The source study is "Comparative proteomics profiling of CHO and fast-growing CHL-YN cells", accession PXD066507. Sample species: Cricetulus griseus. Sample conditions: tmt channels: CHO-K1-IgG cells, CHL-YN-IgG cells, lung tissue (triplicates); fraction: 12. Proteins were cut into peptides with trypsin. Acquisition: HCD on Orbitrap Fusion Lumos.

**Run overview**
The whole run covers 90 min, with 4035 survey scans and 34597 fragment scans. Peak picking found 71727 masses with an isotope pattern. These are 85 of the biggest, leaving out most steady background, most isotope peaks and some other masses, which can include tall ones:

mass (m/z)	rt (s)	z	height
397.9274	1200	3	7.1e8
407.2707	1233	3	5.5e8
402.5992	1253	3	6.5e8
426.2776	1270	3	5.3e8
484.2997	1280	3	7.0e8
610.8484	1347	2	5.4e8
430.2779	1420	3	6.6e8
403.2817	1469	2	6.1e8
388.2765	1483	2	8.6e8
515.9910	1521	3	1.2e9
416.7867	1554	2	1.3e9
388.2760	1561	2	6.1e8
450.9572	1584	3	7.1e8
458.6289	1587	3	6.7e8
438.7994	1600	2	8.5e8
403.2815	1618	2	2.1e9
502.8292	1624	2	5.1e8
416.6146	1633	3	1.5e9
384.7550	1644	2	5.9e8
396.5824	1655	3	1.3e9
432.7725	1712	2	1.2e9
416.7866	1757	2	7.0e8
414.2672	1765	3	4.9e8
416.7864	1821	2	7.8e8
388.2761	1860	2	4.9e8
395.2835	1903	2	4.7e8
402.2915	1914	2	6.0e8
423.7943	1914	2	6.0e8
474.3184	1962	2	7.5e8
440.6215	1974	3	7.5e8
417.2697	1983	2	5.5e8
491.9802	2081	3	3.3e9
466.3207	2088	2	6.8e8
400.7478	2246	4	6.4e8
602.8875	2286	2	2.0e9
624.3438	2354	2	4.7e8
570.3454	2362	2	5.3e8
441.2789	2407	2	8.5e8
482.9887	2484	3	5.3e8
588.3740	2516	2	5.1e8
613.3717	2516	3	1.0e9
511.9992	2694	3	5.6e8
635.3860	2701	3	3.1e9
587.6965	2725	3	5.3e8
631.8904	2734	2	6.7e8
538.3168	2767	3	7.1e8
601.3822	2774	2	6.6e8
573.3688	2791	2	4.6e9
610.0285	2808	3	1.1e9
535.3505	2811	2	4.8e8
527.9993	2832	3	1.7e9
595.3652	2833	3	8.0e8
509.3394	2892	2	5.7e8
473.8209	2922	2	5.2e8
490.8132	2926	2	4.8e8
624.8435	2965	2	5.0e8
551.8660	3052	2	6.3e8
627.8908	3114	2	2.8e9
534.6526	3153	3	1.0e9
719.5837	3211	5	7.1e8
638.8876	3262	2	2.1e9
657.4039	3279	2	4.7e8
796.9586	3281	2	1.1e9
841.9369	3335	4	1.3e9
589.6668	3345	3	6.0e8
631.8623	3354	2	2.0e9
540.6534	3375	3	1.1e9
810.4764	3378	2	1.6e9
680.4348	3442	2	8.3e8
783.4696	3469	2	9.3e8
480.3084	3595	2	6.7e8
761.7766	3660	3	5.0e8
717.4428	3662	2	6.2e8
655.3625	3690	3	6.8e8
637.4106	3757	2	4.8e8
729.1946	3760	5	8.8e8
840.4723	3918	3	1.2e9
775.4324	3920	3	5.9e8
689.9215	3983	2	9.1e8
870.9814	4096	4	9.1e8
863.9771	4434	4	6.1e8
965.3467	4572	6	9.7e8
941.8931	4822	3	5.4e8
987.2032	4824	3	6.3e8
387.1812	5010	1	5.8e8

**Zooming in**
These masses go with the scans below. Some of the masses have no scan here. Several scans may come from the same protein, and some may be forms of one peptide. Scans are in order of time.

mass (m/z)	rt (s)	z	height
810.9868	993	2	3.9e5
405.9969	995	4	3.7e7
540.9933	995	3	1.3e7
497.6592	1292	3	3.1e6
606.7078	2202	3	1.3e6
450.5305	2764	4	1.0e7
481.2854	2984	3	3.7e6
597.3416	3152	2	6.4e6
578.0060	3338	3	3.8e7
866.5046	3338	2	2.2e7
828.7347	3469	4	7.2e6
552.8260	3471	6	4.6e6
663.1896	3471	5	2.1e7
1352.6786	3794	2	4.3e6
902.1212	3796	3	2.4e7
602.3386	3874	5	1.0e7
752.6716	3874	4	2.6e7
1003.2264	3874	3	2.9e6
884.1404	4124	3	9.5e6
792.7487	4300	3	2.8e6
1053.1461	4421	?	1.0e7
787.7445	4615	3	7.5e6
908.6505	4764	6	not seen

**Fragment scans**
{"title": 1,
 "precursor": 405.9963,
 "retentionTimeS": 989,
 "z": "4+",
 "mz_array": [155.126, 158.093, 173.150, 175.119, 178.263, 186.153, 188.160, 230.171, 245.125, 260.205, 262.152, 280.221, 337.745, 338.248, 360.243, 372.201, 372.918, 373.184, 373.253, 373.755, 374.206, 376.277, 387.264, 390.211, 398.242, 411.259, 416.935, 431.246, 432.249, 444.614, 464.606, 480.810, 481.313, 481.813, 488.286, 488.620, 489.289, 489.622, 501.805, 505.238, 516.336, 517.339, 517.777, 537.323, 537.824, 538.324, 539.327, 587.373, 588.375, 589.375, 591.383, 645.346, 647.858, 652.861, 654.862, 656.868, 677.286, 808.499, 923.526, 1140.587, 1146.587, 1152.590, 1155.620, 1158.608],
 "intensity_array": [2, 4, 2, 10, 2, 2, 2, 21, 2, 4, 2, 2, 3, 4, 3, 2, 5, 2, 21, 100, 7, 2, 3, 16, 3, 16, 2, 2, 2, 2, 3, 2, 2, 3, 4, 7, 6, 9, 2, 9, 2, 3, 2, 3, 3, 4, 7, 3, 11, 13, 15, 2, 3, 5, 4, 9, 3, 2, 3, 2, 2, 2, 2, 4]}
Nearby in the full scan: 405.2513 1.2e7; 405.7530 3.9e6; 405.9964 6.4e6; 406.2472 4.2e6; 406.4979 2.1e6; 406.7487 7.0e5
Suggested sequence: (+229.16)-K(+229.16)K(+229.16)GDDQSR
Confidence: 0.99
From: T-complex protein 1 subunit gamma (Cct3, G3HG83)
Peaks accounted for: 158.093 [y(1)-17], 175.119 [y(1)], 230.171 [intact tag], 245.125 [y(2)-17], 262.152 [y(2)], 372.201 [y(3)-18], 372.918 [b(4)^3], 373.184 [y(3)-17], 390.211 [y(3)], 411.259 [b(5)^3], 505.238 [y(4)], 517.777 [y(7)^2], 677.286 [y(6)]

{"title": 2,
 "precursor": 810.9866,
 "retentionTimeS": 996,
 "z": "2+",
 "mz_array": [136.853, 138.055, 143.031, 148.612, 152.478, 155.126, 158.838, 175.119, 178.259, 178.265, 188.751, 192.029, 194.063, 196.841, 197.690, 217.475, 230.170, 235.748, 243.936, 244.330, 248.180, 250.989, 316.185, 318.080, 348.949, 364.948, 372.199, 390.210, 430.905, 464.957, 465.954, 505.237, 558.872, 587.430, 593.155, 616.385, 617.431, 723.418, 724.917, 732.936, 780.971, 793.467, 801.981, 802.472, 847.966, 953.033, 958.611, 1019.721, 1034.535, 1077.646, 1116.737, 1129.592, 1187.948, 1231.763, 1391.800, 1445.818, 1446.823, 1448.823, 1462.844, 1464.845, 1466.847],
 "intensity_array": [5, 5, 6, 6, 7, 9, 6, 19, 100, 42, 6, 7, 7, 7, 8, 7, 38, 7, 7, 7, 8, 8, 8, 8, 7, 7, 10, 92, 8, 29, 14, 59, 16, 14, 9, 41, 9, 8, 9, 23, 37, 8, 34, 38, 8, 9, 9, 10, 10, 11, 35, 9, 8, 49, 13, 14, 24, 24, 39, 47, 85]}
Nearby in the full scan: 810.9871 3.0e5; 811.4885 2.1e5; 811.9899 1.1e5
Same neutral mass as scan 1, at another charge and at about the same time. The peaks in common include that scan's y(1), y(3) and y(4).
Suggested sequence: (+229.16)-K(+229.16)K(+229.16)GDDQSR
Confidence: 0.80
From: T-complex protein 1 subunit gamma (Cct3, G3HG83), if the peptide is right
Peaks accounted for: 175.119 [y(1)], 230.170 [intact tag], 372.199 [y(3)-18], 390.210 [y(3)], 505.237 [y(4)], 558.872 [b(4)^2], 587.430 [b(1)], 616.385 [b(5)^2], 801.981 [p-18^2], 802.472 [p-17^2], 1034.535 [y(7)], 1116.737 [b(4)], 1231.763 [b(5)]

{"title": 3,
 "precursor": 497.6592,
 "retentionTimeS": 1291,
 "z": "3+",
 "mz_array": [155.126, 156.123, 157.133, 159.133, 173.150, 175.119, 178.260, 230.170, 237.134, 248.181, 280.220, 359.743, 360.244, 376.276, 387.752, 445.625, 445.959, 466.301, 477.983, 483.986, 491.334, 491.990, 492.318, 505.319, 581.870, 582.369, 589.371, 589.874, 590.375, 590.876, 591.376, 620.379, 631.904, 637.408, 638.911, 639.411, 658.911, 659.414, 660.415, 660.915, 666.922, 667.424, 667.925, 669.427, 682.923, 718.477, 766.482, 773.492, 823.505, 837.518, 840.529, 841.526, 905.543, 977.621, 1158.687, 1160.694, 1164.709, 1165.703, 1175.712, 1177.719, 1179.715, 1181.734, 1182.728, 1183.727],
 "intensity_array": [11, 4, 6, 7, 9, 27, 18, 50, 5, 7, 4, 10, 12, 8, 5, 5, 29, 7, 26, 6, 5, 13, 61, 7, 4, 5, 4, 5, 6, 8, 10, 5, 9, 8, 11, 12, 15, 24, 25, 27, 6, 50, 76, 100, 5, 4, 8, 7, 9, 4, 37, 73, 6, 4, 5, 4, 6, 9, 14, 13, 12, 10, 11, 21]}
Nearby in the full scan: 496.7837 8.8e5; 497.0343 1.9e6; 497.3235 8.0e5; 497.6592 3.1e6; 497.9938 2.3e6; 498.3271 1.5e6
Suggested sequence: (+229.16)-K(+229.16)GESVK(+229.16)R
Confidence: 0.75
From: Poly(rC)-binding protein 1 (Pcbp1, G3HXL1), if the peptide is right
Peaks accounted for: 175.119 [y(1)], 230.170 [intact tag], 359.743 [y(4)^2], 491.990 [p-17^3], 718.477 [y(4)], 773.492 [b(3)]

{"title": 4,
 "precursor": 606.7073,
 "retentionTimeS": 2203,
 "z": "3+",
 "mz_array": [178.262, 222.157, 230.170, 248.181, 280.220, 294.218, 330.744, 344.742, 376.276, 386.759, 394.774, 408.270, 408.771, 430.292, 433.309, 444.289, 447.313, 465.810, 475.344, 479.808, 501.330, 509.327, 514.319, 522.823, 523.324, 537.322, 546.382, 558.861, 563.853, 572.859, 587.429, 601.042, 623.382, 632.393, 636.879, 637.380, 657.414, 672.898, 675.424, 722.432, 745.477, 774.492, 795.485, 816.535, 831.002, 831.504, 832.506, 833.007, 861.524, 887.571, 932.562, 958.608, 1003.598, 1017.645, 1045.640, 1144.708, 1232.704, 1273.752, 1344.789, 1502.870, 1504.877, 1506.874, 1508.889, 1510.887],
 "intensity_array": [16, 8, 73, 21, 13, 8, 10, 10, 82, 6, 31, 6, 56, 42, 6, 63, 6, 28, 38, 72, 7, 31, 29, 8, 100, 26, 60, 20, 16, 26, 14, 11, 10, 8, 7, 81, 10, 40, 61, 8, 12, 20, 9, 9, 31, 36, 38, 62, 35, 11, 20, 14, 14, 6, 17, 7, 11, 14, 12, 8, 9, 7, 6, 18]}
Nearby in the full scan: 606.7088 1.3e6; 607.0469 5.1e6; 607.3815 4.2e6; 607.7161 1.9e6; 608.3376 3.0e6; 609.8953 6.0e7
Suggested sequence: (+229.16)-K(+229.16)VQSGN(+0.98)INAAK(+229.16)
Confidence: 0.99
From: T-complex protein 1 subunit gamma (Cct3, G3HG83)
Peaks accounted for: 230.170 [intact tag], 294.218 [b(1)^2], 376.276 [y(1)], 447.313 [y(2)], 479.808 [b(5)^2], 537.322 [b(6)^2], 587.429 [b(1)], 632.393 [y(4)], 745.477 [y(5)], 958.608 [b(5)]

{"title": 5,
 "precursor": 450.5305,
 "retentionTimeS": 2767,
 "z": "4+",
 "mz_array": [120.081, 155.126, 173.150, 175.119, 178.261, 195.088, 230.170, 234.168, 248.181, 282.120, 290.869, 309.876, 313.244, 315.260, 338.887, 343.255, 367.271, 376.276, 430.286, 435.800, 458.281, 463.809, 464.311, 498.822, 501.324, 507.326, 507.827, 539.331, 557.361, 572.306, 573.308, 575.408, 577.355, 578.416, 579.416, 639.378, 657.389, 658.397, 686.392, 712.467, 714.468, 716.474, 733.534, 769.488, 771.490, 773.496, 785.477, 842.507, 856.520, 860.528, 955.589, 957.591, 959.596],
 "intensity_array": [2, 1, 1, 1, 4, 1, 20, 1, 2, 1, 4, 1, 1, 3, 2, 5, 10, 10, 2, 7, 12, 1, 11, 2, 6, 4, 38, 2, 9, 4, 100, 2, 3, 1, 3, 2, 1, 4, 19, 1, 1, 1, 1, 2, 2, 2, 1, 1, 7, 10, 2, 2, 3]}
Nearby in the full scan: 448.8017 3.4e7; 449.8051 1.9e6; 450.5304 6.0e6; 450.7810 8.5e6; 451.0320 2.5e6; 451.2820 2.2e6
Suggested sequence: (+229.16)-IDDIVSGHK(+229.16)K(+229.16)
Confidence: 0.99
From: T-complex protein 1 subunit gamma (Cct3, G3HG83)
Peaks accounted for: 195.088 [int(GH)], 230.170 [intact tag], 282.120 [int(SGH)], 290.869 [y(3)^3], 309.876 [y(4)^3], 315.260 [a(1)], 338.887 [y(5)^3], 343.255 [b(1)], 367.271 [y(2)^2], 376.276 [y(1)], 430.286 [a(2)], 435.800 [y(3)^2], 458.281 [b(2)], 464.311 [y(4)^2], 498.822 [y(5)-18^2], 507.827 [y(5)^2], 557.361 [y(6)^2], 573.308 [b(3)], 639.378 [int(SGHK(+229.16))], 658.397 [a(4)], 686.392 [b(4)], 733.534 [y(2)]

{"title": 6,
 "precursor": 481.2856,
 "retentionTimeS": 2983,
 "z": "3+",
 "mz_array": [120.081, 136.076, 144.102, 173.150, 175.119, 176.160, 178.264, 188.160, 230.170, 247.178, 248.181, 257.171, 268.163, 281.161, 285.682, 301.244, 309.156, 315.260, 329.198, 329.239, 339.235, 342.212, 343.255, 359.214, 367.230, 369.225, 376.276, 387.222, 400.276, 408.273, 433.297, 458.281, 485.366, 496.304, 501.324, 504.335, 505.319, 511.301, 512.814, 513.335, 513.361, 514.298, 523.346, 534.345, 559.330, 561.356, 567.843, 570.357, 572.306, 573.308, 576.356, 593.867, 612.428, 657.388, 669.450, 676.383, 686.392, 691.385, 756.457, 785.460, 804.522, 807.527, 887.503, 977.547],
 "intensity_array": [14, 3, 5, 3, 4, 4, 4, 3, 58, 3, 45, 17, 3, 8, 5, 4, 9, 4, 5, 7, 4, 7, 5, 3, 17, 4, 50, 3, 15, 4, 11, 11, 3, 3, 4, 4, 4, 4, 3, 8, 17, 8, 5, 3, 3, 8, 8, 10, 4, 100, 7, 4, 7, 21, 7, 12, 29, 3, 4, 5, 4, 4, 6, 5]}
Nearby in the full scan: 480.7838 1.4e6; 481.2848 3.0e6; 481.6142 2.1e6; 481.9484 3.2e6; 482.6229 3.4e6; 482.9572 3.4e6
Against scan 5, the neutral mass is about 357.26 Da lighter. The peaks in common include that scan's b(1), b(2), b(3), b(4) and y(1). Shifted by that mass, divided by the ion's charge: scan 5's y(3)^2 to 257.171 (y(2)^2 here), y(4)^2 to 285.682 (y(3)^2 here), y(5)^2 to 329.198 (y(4)^2 here).
Suggested sequence: (+229.16)-IDDIVSGHK(+229.16)
Confidence: 0.99
From: T-complex protein 1 subunit gamma (Cct3, G3HG83)
Peaks accounted for: 230.170 [intact tag], 257.171 [y(2)^2], 285.682 [y(3)^2], 315.260 [a(1)], 329.198 [y(4)^2], 343.255 [b(1)], 376.276 [y(1)], 458.281 [b(2)], 496.304 [y(2)-17], 513.335 [y(2)], 570.357 [y(3)], 573.308 [b(3)], 657.388 [y(4)], 686.392 [b(4)], 756.457 [y(5)], 785.460 [b(5)]

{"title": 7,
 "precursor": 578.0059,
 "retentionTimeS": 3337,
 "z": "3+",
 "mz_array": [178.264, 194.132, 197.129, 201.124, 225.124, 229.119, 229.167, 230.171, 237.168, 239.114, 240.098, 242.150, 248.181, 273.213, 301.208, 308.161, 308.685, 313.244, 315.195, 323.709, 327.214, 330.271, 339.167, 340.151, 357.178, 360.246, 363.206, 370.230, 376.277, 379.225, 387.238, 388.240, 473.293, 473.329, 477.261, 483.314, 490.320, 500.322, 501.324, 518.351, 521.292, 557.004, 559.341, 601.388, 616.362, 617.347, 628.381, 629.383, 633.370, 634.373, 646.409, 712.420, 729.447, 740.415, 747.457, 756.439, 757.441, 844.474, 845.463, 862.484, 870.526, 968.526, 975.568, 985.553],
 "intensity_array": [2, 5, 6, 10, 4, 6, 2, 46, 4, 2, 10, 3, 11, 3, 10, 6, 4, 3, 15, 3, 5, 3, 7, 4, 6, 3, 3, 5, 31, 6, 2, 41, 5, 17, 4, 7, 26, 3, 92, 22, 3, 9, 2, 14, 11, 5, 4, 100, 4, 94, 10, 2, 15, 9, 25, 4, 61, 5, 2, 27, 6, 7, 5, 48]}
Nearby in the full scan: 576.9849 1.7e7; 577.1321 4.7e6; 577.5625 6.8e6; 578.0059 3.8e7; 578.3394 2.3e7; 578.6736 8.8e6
Suggested sequence: (+229.16)-ASLQQLDLGSNK(+229.16)
Confidence: 0.99
From: Ribonuclease inhibitor (Rnh1, A0A061IDQ0)
Peaks accounted for: 201.124 [int(SL)], 229.119 [int(LD)], 230.171 [intact tag], 242.150 [int(LQ)], 273.213 [a(1)], 301.208 [b(1)], 308.685 [y(4)-18^2], 357.178 [int(QLD)], 360.246 [a(2)], 370.230 [b(2)-18], 376.277 [y(1)], 388.240 [b(2)], 473.293 [y(2)-17], 473.329 [a(3)], 483.314 [b(3)-18], 490.320 [y(2)], 501.324 [b(3)], 559.341 [y(3)-18], 601.388 [a(4)], 616.362 [y(4)-18], 617.347 [y(4)-17], 629.383 [b(4)], 634.373 [y(4)], 729.447 [y(5)-18], 740.415 [b(5)-17], 747.457 [y(5)], 757.441 [b(5)], 844.474 [y(6)-18], 845.463 [y(6)-17], 862.484 [y(6)], 870.526 [b(6)], 968.526 [b(7)-17], 975.568 [y(7)], 985.553 [b(7)]

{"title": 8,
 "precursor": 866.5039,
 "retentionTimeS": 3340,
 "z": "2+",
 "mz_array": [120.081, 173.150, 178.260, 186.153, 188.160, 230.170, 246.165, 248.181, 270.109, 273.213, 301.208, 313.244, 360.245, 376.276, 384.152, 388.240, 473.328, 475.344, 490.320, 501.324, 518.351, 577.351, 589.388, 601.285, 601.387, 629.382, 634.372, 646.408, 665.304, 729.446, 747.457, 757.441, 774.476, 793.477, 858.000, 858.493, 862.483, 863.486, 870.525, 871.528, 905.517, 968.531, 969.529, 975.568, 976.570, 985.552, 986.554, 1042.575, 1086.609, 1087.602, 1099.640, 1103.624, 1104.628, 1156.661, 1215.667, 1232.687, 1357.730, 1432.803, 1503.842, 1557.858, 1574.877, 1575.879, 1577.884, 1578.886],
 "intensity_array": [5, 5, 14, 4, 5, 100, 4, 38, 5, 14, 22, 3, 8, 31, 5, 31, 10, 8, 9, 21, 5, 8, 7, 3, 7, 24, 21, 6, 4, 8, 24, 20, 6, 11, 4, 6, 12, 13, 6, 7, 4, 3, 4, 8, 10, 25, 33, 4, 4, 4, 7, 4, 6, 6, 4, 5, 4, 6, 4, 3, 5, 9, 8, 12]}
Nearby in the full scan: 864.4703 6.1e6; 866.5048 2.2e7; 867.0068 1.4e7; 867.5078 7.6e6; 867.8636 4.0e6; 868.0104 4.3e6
The same neutral mass as scan 7, at another charge and at about the same time. Shared peaks include that scan's b(6), b(7), y(1), y(2), y(4), y(5), y(6) and y(7).
Suggested sequence: (+229.16)-ASLQQLDLGSNK(+229.16)
Confidence: 0.99
From: Ribonuclease inhibitor (Rnh1, A0A061IDQ0)
Peaks accounted for: 230.170 [intact tag], 273.213 [a(1)], 301.208 [b(1)], 360.245 [a(2)], 376.276 [y(1)], 388.240 [b(2)], 473.328 [a(3)], 490.320 [y(2)], 501.324 [b(3)], 577.351 [y(3)], 601.387 [a(4)], 629.382 [b(4)], 634.372 [y(4)], 729.446 [y(5)-18], 747.457 [y(5)], 757.441 [b(5)], 862.483 [y(6)], 863.486 [y(6) 13C], 870.525 [b(6)], 871.528 [b(6) 13C], 968.531 [b(7)-17], 969.529 [b(7)-17 13C], 975.568 [y(7)], 976.570 [y(7) 13C], 985.552 [b(7)], 1086.609 [y(8)-17], 1103.624 [y(8)]

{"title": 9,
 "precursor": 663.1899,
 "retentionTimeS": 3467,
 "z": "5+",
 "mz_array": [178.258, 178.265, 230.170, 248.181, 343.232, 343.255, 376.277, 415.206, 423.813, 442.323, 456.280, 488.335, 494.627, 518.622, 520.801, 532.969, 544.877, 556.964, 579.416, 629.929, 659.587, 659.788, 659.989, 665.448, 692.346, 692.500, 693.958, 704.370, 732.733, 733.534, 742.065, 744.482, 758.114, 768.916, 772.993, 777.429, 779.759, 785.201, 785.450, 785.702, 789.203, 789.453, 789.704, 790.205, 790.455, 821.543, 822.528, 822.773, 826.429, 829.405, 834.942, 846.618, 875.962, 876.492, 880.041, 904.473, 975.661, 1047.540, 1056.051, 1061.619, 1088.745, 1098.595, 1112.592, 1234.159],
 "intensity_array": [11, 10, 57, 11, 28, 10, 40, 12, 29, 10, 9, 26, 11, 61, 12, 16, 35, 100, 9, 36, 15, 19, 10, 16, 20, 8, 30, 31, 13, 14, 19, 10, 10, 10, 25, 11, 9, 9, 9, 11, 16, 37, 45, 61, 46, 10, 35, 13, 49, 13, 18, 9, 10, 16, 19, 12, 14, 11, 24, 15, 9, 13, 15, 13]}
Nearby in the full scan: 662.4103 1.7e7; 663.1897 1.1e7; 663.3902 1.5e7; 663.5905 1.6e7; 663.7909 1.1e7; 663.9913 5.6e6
Suggested sequence: (+229.16)-IVSRPEELREDDVGTGAGLLEIK(+229.16)K(+229.16)
Confidence: 0.99
From: T-complex protein 1 subunit gamma (Cct3, G3HG83)
Peaks accounted for: 230.170 [intact tag], 343.232 [b(4)^2], 343.255 [b(1)], 376.277 [y(1)], 423.813 [y(3)^2], 442.323 [b(2)], 456.280 [b(6)^2], 488.335 [y(4)^2], 518.622 [b(11)^3], 520.801 [b(7)^2], 544.877 [y(5)^2], 556.964 [b(12)^3], 629.929 [y(7)^2], 659.587 [p-18^5], 659.788 [p-17^5], 659.989 [p-17^5 13C], 665.448 [y(8)^2], 693.958 [y(9)^2], 704.370 [b(18)^3], 733.534 [y(2)], 742.065 [b(19)^3], 744.482 [y(10)^2], 758.114 [y(17)^3], 768.916 [b(11)-17^2], 772.993 [y(11)^2], 777.429 [b(11)^2], 779.759 [b(20)^3], 822.528 [y(12)^2], 822.773 [b(21)^3], 826.429 [b(12)-17^2], 834.942 [b(12)^2], 846.618 [y(3)], 875.962 [b(13)-17^2], 876.492 [y(20)^3], 880.041 [y(13)^2], 904.473 [b(14)-17^2], 975.661 [y(4)], 1047.540 [b(18)-17^2], 1056.051 [b(18)^2], 1088.745 [y(5)], 1112.592 [b(19)^2]

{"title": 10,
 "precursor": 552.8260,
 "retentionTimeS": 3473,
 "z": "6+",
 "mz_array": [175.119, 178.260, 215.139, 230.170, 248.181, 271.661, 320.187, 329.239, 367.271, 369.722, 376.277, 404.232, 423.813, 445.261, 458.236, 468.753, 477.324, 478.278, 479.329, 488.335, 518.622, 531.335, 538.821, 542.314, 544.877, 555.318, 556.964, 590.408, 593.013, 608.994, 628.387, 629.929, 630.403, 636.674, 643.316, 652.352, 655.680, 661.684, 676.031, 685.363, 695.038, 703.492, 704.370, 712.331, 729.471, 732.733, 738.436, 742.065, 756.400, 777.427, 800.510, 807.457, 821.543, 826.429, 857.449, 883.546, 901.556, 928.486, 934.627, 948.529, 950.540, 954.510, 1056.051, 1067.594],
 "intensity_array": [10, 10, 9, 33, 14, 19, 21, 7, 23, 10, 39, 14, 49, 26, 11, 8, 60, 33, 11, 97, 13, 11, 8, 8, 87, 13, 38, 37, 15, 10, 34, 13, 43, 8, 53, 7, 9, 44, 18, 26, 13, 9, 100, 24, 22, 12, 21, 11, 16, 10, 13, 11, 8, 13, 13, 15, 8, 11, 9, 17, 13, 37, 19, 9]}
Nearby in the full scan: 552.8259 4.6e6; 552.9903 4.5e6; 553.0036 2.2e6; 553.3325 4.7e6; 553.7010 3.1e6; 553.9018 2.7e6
The same neutral mass as scan 9, at another charge and at about the same time. Shared peaks include scan 9's b(18)^2, b(18)^3, b(19)^3, y(1), y(3)^2, y(4)^2, y(5)^2 and y(7)^2.
Suggested sequence: (+229.16)-IVSRPEELREDDVGTGAGLLEIK(+229.16)K(+229.16)
Confidence: 0.90
From: T-complex protein 1 subunit gamma (Cct3, G3HG83)
Peaks accounted for: 230.170 [intact tag], 367.271 [y(2)^2], 376.277 [y(1)], 423.813 [y(3)^2], 479.329 [y(4)-18^2], 488.335 [y(4)^2], 518.622 [b(11)^3], 544.877 [y(5)^2], 556.964 [b(12)^3], 608.994 [b(14)^3], 629.929 [y(7)^2], 661.684 [b(16)^3], 685.363 [b(17)^3], 704.370 [b(18)^3], 742.065 [b(19)^3], 777.427 [b(11)^2], 826.429 [b(12)-17^2], 954.510 [b(15)-18^2], 1056.051 [b(18)^2]

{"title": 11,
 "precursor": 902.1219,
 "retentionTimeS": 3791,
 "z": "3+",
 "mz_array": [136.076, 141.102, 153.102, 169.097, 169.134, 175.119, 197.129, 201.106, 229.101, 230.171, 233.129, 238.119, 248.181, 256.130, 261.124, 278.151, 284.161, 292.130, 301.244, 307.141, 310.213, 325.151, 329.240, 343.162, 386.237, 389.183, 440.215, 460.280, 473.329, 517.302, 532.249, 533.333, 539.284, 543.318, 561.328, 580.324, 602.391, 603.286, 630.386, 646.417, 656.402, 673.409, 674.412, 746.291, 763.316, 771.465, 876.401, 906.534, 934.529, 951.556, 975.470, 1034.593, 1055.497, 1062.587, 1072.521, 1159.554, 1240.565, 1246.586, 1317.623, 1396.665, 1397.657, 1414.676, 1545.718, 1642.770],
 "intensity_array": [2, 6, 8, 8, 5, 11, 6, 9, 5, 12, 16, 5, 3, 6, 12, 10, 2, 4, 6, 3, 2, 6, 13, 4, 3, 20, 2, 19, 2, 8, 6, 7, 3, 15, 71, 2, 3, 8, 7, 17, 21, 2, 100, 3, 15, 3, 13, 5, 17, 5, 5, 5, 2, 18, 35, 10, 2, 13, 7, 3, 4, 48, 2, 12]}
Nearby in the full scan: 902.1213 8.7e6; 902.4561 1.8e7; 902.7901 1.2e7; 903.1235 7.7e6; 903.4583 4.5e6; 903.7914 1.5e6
Suggested sequence: (+229.16)-VMTIPYQPMPASSPVIC(+57.02)AGGQDR
Confidence: 0.99
From: Poly(rC)-binding protein 1 (Pcbp1, G3HXL1)
Peaks accounted for: 136.076 [Imm-Y], 141.102 [int(PA-28)], 169.097 [int(PA)], 169.134 [int(PV-28)], 175.119 [y(1)], 197.129 [int(PV)], 201.106 [int(PM-28)], 229.101 [int(PM)], 230.171 [intact tag], 233.129 [int(PY-28)], 238.119 [y(4)^2], 256.130 [int(PAS)], 261.124 [int(PY)], 284.161 [int(SPV)], 292.130 [int(YQ)], 301.244 [a(1)], 310.213 [int(PVI)], 329.240 [b(1)], 343.162 [int(PASS)], 389.183 [int(PYQ)], 440.215 [int(PASSP)], 460.280 [b(2)], 532.249 [y(5)], 533.333 [a(3)], 539.284 [int(PASSPV)], 543.318 [b(3)-18], 561.328 [b(3)], 603.286 [y(6)], 646.417 [a(4)], 656.402 [b(4)-18], 674.412 [b(4)], 746.291 [y(7)-17], 763.316 [y(7)], 771.465 [b(5)], 876.401 [y(8)], 906.534 [a(6)], 934.529 [b(6)], 975.470 [y(9)], 1034.593 [a(7)], 1055.497 [y(10)-17], 1062.587 [b(7)], 1072.521 [y(10)], 1159.554 [y(11)], 1246.586 [y(12)], 1317.623 [y(13)], 1396.665 [y(14)-18], 1397.657 [y(14)-17], 1414.676 [y(14)], 1545.718 [y(15)], 1642.770 [y(16)]

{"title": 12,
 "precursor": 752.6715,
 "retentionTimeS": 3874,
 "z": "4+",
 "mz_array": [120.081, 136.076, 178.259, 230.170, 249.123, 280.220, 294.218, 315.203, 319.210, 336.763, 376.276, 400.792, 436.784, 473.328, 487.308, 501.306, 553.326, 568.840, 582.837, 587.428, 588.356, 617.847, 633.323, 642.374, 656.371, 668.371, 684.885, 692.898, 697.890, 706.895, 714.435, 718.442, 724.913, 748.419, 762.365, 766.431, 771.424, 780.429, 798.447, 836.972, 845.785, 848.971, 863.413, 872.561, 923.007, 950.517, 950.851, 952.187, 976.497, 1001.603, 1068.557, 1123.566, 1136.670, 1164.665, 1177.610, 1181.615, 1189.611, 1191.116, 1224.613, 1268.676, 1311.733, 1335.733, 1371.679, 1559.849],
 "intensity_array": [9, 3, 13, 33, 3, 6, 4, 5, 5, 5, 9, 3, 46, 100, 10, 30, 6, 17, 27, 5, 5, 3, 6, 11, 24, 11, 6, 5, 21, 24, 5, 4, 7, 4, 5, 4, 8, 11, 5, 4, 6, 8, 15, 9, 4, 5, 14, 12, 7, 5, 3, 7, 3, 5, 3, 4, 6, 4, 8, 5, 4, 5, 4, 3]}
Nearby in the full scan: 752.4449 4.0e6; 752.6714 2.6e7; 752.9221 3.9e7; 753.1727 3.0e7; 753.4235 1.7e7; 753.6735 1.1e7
Suggested sequence: (+229.16)-K(+229.16)IGDEYFTFITEC(+57.02)K(+229.16)DPK(+229.16)
Confidence: 0.99
From: T-complex protein 1 subunit gamma (Cct3, G3HG83)
Peaks accounted for: 120.081 [Imm-F], 136.076 [Imm-Y], 230.170 [intact tag], 249.123 [int(FT)], 294.218 [b(1)^2], 376.276 [y(1)], 436.784 [b(4)^2], 473.328 [y(2)], 501.306 [b(5)^2], 553.326 [y(5)^2], 582.837 [b(6)^2], 587.428 [b(1)], 588.356 [y(3)], 617.847 [y(6)^2], 633.323 [int(C(+57.02)K(+229.16)D)], 656.371 [b(7)^2], 668.371 [y(7)^2], 697.890 [b(8)-18^2], 706.895 [b(8)^2], 724.913 [y(8)^2], 748.419 [p-17^4], 762.365 [int(EC(+57.02)K(+229.16)D)], 771.424 [b(9)-18^2], 780.429 [b(9)^2], 798.447 [y(9)^2], 836.972 [b(10)^2], 845.785 [b(15)^3], 848.971 [y(10)^2], 872.561 [b(4)], 1001.603 [b(5)], 1068.557 [y(13)^2], 1136.670 [a(6)], 1164.665 [b(6)], 1311.733 [b(7)], 1335.733 [y(7)], 1559.849 [b(9)]

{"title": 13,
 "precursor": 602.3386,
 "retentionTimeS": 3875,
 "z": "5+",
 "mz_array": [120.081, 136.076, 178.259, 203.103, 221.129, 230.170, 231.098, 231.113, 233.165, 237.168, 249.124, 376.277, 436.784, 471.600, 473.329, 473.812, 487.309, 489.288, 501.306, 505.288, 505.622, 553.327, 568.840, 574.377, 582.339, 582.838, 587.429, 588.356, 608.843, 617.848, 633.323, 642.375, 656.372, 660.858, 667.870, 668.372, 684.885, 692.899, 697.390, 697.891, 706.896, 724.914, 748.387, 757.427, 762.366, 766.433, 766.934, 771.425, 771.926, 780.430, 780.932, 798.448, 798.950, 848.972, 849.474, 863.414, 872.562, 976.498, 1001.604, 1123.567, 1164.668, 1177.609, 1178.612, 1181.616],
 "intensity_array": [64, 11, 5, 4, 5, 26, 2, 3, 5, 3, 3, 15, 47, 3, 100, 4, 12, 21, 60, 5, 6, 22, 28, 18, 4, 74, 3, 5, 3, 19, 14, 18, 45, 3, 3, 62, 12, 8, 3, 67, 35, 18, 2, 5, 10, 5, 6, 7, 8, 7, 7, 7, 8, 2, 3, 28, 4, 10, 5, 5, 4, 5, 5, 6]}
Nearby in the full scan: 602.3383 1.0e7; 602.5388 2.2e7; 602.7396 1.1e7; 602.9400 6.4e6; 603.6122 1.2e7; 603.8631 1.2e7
The same neutral mass as scan 12, at another charge and at about the same time. Shared peaks include scan 12's y(2), y(3), y(5)^2, y(6)^2, y(7)^2, y(8)^2, y(9)^2 and y(10)^2.
Suggested sequence: (+229.16)-K(+229.16)IGDEYFTFITEC(+57.02)K(+229.16)DPK(+229.16)
Confidence: 0.99
From: T-complex protein 1 subunit gamma (Cct3, G3HG83)
Peaks accounted for: 120.081 [Imm-F], 136.076 [Imm-Y], 203.103 [int(TE-28)], 221.129 [int(FT-28)], 230.170 [intact tag], 231.098 [int(TE)], 231.113 [int(FT-18)], 237.168 [y(2)^2], 249.124 [int(FT)], 376.277 [y(1)], 436.784 [b(4)^2], 473.329 [y(2)], 501.306 [b(5)^2], 553.327 [y(5)^2], 582.838 [b(6)^2], 587.429 [b(1)], 588.356 [y(3)], 608.843 [y(6)-18^2], 617.848 [y(6)^2], 633.323 [int(C(+57.02)K(+229.16)D)], 656.372 [b(7)^2], 668.372 [y(7)^2], 697.891 [b(8)-18^2], 706.896 [b(8)^2], 724.914 [y(8)^2], 748.387 [int(TEC(+57.02)K(+229.16))], 762.366 [int(EC(+57.02)K(+229.16)D)], 771.425 [b(9)-18^2], 771.926 [b(9)-18^2 13C], 780.430 [b(9)^2], 780.932 [b(9)^2 13C], 798.448 [y(9)^2], 798.950 [y(9)^2 13C], 848.972 [y(10)^2], 849.474 [y(10)^2 13C], 872.562 [b(4)], 1001.604 [b(5)], 1164.668 [b(6)]

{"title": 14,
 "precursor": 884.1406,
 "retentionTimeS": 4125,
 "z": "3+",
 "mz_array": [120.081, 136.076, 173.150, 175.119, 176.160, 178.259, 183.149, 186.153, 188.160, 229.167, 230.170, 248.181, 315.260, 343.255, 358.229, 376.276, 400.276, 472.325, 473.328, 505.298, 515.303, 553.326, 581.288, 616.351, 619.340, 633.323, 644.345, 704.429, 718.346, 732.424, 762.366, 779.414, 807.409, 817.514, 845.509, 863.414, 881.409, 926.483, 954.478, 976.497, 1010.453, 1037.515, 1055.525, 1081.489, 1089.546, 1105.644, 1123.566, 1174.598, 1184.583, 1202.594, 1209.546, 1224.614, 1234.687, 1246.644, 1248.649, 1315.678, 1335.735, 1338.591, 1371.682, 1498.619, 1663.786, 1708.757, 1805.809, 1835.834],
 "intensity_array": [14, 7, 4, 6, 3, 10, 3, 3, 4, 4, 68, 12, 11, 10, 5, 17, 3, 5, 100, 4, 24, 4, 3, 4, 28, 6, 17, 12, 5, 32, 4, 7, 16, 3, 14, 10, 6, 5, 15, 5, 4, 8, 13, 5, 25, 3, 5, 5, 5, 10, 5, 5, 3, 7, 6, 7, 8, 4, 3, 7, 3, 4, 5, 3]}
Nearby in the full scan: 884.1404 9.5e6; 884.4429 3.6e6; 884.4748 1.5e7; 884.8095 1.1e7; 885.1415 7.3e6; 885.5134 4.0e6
Relative to scan 13, this peptide measures about 357.26 Da lighter. The peaks in common include that scan's y(1), y(2) and y(5)^2. Moved by the same mass: scan 13's b(4) to 515.303 (b(3) here), b(5) to 644.345 (b(4) here), b(6) to 807.409 (b(5) here).
Suggested sequence: (+229.16)-IGDEYFTFITEC(+57.02)K(+229.16)DPK(+229.16)
Confidence: 0.99
From: T-complex protein 1 subunit gamma (Cct3, G3HG83)
Peaks accounted for: 120.081 [Imm-F], 136.076 [Imm-Y], 230.170 [intact tag], 315.260 [a(1)], 343.255 [b(1)], 376.276 [y(1)], 400.276 [b(2)], 473.328 [y(2)], 515.303 [b(3)], 553.326 [y(5)^2], 616.351 [a(4)], 633.323 [int(C(+57.02)K(+229.16)D)], 644.345 [b(4)], 762.366 [int(EC(+57.02)K(+229.16)D)], 779.414 [a(5)], 807.409 [b(5)], 926.483 [a(6)], 954.478 [b(6)], 1037.515 [b(7)-18], 1055.525 [b(7)], 1089.546 [b(14)^2], 1105.644 [y(5)], 1174.598 [a(8)], 1184.583 [b(8)-18], 1202.594 [b(8)], 1234.687 [y(6)], 1315.678 [b(9)], 1335.735 [y(7)]

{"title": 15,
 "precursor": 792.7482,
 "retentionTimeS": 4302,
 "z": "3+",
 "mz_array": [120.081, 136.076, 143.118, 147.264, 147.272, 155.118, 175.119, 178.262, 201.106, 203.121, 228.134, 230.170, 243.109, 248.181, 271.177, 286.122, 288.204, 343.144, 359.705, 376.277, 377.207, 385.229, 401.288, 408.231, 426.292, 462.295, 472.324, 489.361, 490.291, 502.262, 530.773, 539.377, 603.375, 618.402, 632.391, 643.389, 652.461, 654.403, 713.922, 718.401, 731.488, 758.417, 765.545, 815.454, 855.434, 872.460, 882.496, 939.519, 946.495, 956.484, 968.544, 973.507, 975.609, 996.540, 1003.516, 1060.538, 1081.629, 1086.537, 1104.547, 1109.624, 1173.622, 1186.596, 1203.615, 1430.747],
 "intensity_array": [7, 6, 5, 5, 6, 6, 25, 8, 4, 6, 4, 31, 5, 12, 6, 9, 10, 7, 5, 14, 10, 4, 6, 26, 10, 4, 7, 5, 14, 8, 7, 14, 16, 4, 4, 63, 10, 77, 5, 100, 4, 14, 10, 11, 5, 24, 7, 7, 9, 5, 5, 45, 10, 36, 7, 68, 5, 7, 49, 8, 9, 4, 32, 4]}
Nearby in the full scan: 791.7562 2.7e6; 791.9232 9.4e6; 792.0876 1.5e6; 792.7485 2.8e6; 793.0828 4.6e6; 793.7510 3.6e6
Suggested sequence: (+229.16)-M(+15.99)LLDPMGGIVMTNDGNAILR
Confidence: 0.99
From: T-complex protein 1 subunit gamma (Cct3, G3HG83)
Peaks accounted for: 175.119 [y(1)], 228.134 [int(GGI)], 230.170 [intact tag], 243.109 [int(GNA)], 271.177 [y(2)-17], 286.122 [int(PMG)], 288.204 [y(2)], 343.144 [int(PMGG)], 377.207 [b(1)], 401.288 [y(3)], 426.292 [b(2)-64], 462.295 [a(2)], 472.324 [y(4)], 490.291 [b(2)], 539.377 [b(3)-64], 603.375 [b(3)], 643.389 [y(6)], 654.403 [b(4)-64], 718.401 [b(4)], 758.417 [y(7)], 815.454 [b(5)], 855.434 [y(8)-17], 872.460 [y(8)], 882.496 [b(6)-64], 939.519 [b(7)-64], 946.495 [b(6)], 956.484 [y(9)-17], 973.507 [y(9)], 996.540 [b(8)-64], 1003.516 [b(7)], 1060.538 [b(8)], 1086.537 [y(10)-18], 1104.547 [y(10)], 1109.624 [b(9)-64], 1173.622 [b(9)], 1186.596 [y(11)-17], 1203.615 [y(11)], 1430.747 [y(14)]

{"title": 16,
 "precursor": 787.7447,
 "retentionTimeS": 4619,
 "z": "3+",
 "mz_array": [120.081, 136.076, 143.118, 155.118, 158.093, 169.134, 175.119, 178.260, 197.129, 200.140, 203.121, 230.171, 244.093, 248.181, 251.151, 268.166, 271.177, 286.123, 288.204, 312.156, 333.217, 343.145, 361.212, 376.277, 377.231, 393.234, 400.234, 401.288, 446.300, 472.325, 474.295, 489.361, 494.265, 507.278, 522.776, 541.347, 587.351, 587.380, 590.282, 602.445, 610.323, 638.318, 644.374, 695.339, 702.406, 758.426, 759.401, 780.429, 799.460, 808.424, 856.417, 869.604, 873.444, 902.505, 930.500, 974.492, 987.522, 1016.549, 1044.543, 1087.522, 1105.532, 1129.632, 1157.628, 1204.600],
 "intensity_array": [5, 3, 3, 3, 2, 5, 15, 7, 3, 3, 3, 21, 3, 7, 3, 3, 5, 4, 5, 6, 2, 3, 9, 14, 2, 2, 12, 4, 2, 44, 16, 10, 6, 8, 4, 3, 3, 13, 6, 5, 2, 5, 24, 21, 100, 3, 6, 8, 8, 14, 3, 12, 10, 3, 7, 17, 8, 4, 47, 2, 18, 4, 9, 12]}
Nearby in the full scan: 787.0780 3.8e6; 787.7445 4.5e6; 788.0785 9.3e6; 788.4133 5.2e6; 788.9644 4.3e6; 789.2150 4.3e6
Relative to scan 15, the neutral mass is about 15.01 Da lighter. Recurring here: scan 15's y(1), y(2), y(3) and y(4).
Suggested sequence: (+229.16)-MLLDPMGGIVMTNDGN(+0.98)AILR
Confidence: 0.99
From: T-complex protein 1 subunit gamma (Cct3, G3HG83)
Peaks accounted for: 158.093 [y(1)-17], 175.119 [y(1)], 230.171 [intact tag], 244.093 [int(GN(+0.98)A)], 271.177 [y(2)-17], 286.123 [int(PMG)], 288.204 [y(2)], 333.217 [a(1)], 343.145 [int(PMGG)], 361.212 [b(1)], 401.288 [y(3)], 446.300 [a(2)], 472.325 [y(4)], 474.295 [b(2)], 587.351 [y(5)], 587.380 [b(3)], 644.374 [y(6)], 702.406 [b(4)], 759.401 [y(7)], 799.460 [b(5)], 856.417 [y(8)-17], 873.444 [y(8)], 902.505 [a(6)], 930.500 [b(6)], 974.492 [y(9)], 987.522 [b(7)], 1016.549 [a(8)], 1044.543 [b(8)], 1087.522 [y(10)-18], 1105.532 [y(10)], 1129.632 [a(9)], 1157.628 [b(9)], 1204.600 [y(11)]

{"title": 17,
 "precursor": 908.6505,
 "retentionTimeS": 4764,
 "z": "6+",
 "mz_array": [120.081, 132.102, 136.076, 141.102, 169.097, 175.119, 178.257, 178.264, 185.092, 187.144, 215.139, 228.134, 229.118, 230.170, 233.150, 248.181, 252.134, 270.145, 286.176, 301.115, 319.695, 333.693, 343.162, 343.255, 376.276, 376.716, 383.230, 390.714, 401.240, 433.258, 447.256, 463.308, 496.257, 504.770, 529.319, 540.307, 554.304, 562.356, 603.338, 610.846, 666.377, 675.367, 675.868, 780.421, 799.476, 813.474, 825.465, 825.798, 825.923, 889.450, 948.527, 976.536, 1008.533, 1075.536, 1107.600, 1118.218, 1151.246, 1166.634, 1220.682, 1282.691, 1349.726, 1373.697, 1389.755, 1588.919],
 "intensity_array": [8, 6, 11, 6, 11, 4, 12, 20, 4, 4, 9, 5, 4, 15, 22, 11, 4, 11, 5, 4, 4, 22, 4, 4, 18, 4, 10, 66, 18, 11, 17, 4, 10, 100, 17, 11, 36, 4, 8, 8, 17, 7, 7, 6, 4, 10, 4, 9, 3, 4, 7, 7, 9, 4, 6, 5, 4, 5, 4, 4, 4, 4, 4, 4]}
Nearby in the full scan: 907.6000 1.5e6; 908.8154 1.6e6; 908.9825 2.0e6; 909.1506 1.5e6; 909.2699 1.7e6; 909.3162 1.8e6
Suggested sequence: no peptide assigned

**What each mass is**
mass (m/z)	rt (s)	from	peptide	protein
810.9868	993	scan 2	(+229.16)-K(+229.16)K(+229.16)GDDQSR (uncertain)	Cct3, if the peptide is right
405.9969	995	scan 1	(+229.16)-K(+229.16)K(+229.16)GDDQSR	Cct3
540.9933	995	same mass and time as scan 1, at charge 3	(+229.16)-K(+229.16)K(+229.16)GDDQSR	Cct3
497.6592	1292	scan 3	(+229.16)-K(+229.16)GESVK(+229.16)R (uncertain)	Pcbp1, if the peptide is right
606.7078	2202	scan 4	(+229.16)-K(+229.16)VQSGN(+0.98)INAAK(+229.16)	Cct3
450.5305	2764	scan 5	(+229.16)-IDDIVSGHK(+229.16)K(+229.16)	Cct3
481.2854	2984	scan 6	(+229.16)-IDDIVSGHK(+229.16)	Cct3
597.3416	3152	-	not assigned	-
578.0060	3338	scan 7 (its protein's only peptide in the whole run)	(+229.16)-ASLQQLDLGSNK(+229.16)	Rnh1 (rests on one peptide)
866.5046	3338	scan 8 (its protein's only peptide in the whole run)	(+229.16)-ASLQQLDLGSNK(+229.16)	Rnh1 (rests on one peptide)
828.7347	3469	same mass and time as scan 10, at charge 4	(+229.16)-IVSRPEELREDDVGTGAGLLEIK(+229.16)K(+229.16)	Cct3
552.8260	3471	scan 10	(+229.16)-IVSRPEELREDDVGTGAGLLEIK(+229.16)K(+229.16)	Cct3
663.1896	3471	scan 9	(+229.16)-IVSRPEELREDDVGTGAGLLEIK(+229.16)K(+229.16)	Cct3
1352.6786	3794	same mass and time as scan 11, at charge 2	(+229.16)-VMTIPYQPMPASSPVIC(+57.02)AGGQDR	Pcbp1
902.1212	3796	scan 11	(+229.16)-VMTIPYQPMPASSPVIC(+57.02)AGGQDR	Pcbp1
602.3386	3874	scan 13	(+229.16)-K(+229.16)IGDEYFTFITEC(+57.02)K(+229.16)DPK(+229.16)	Cct3
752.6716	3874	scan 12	(+229.16)-K(+229.16)IGDEYFTFITEC(+57.02)K(+229.16)DPK(+229.16)	Cct3
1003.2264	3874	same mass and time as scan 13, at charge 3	(+229.16)-K(+229.16)IGDEYFTFITEC(+57.02)K(+229.16)DPK(+229.16)	Cct3
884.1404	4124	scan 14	(+229.16)-IGDEYFTFITEC(+57.02)K(+229.16)DPK(+229.16)	Cct3
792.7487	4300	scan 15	(+229.16)-M(+15.99)LLDPMGGIVMTNDGNAILR	Cct3
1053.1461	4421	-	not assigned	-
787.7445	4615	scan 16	(+229.16)-MLLDPMGGIVMTNDGN(+0.98)AILR	Cct3
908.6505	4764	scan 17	not assigned	-

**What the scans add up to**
- Scans 1, 4, 5, 6, 9, 10, 12, 13, 14, 15 and 16: 8 peptides of T-complex protein 1 subunit gamma (Cct3, G3HG83). These scans cover residues 21-31, 49-68, 331-370 and 519-535 of its 545 residues. Scan 2 may belong here too.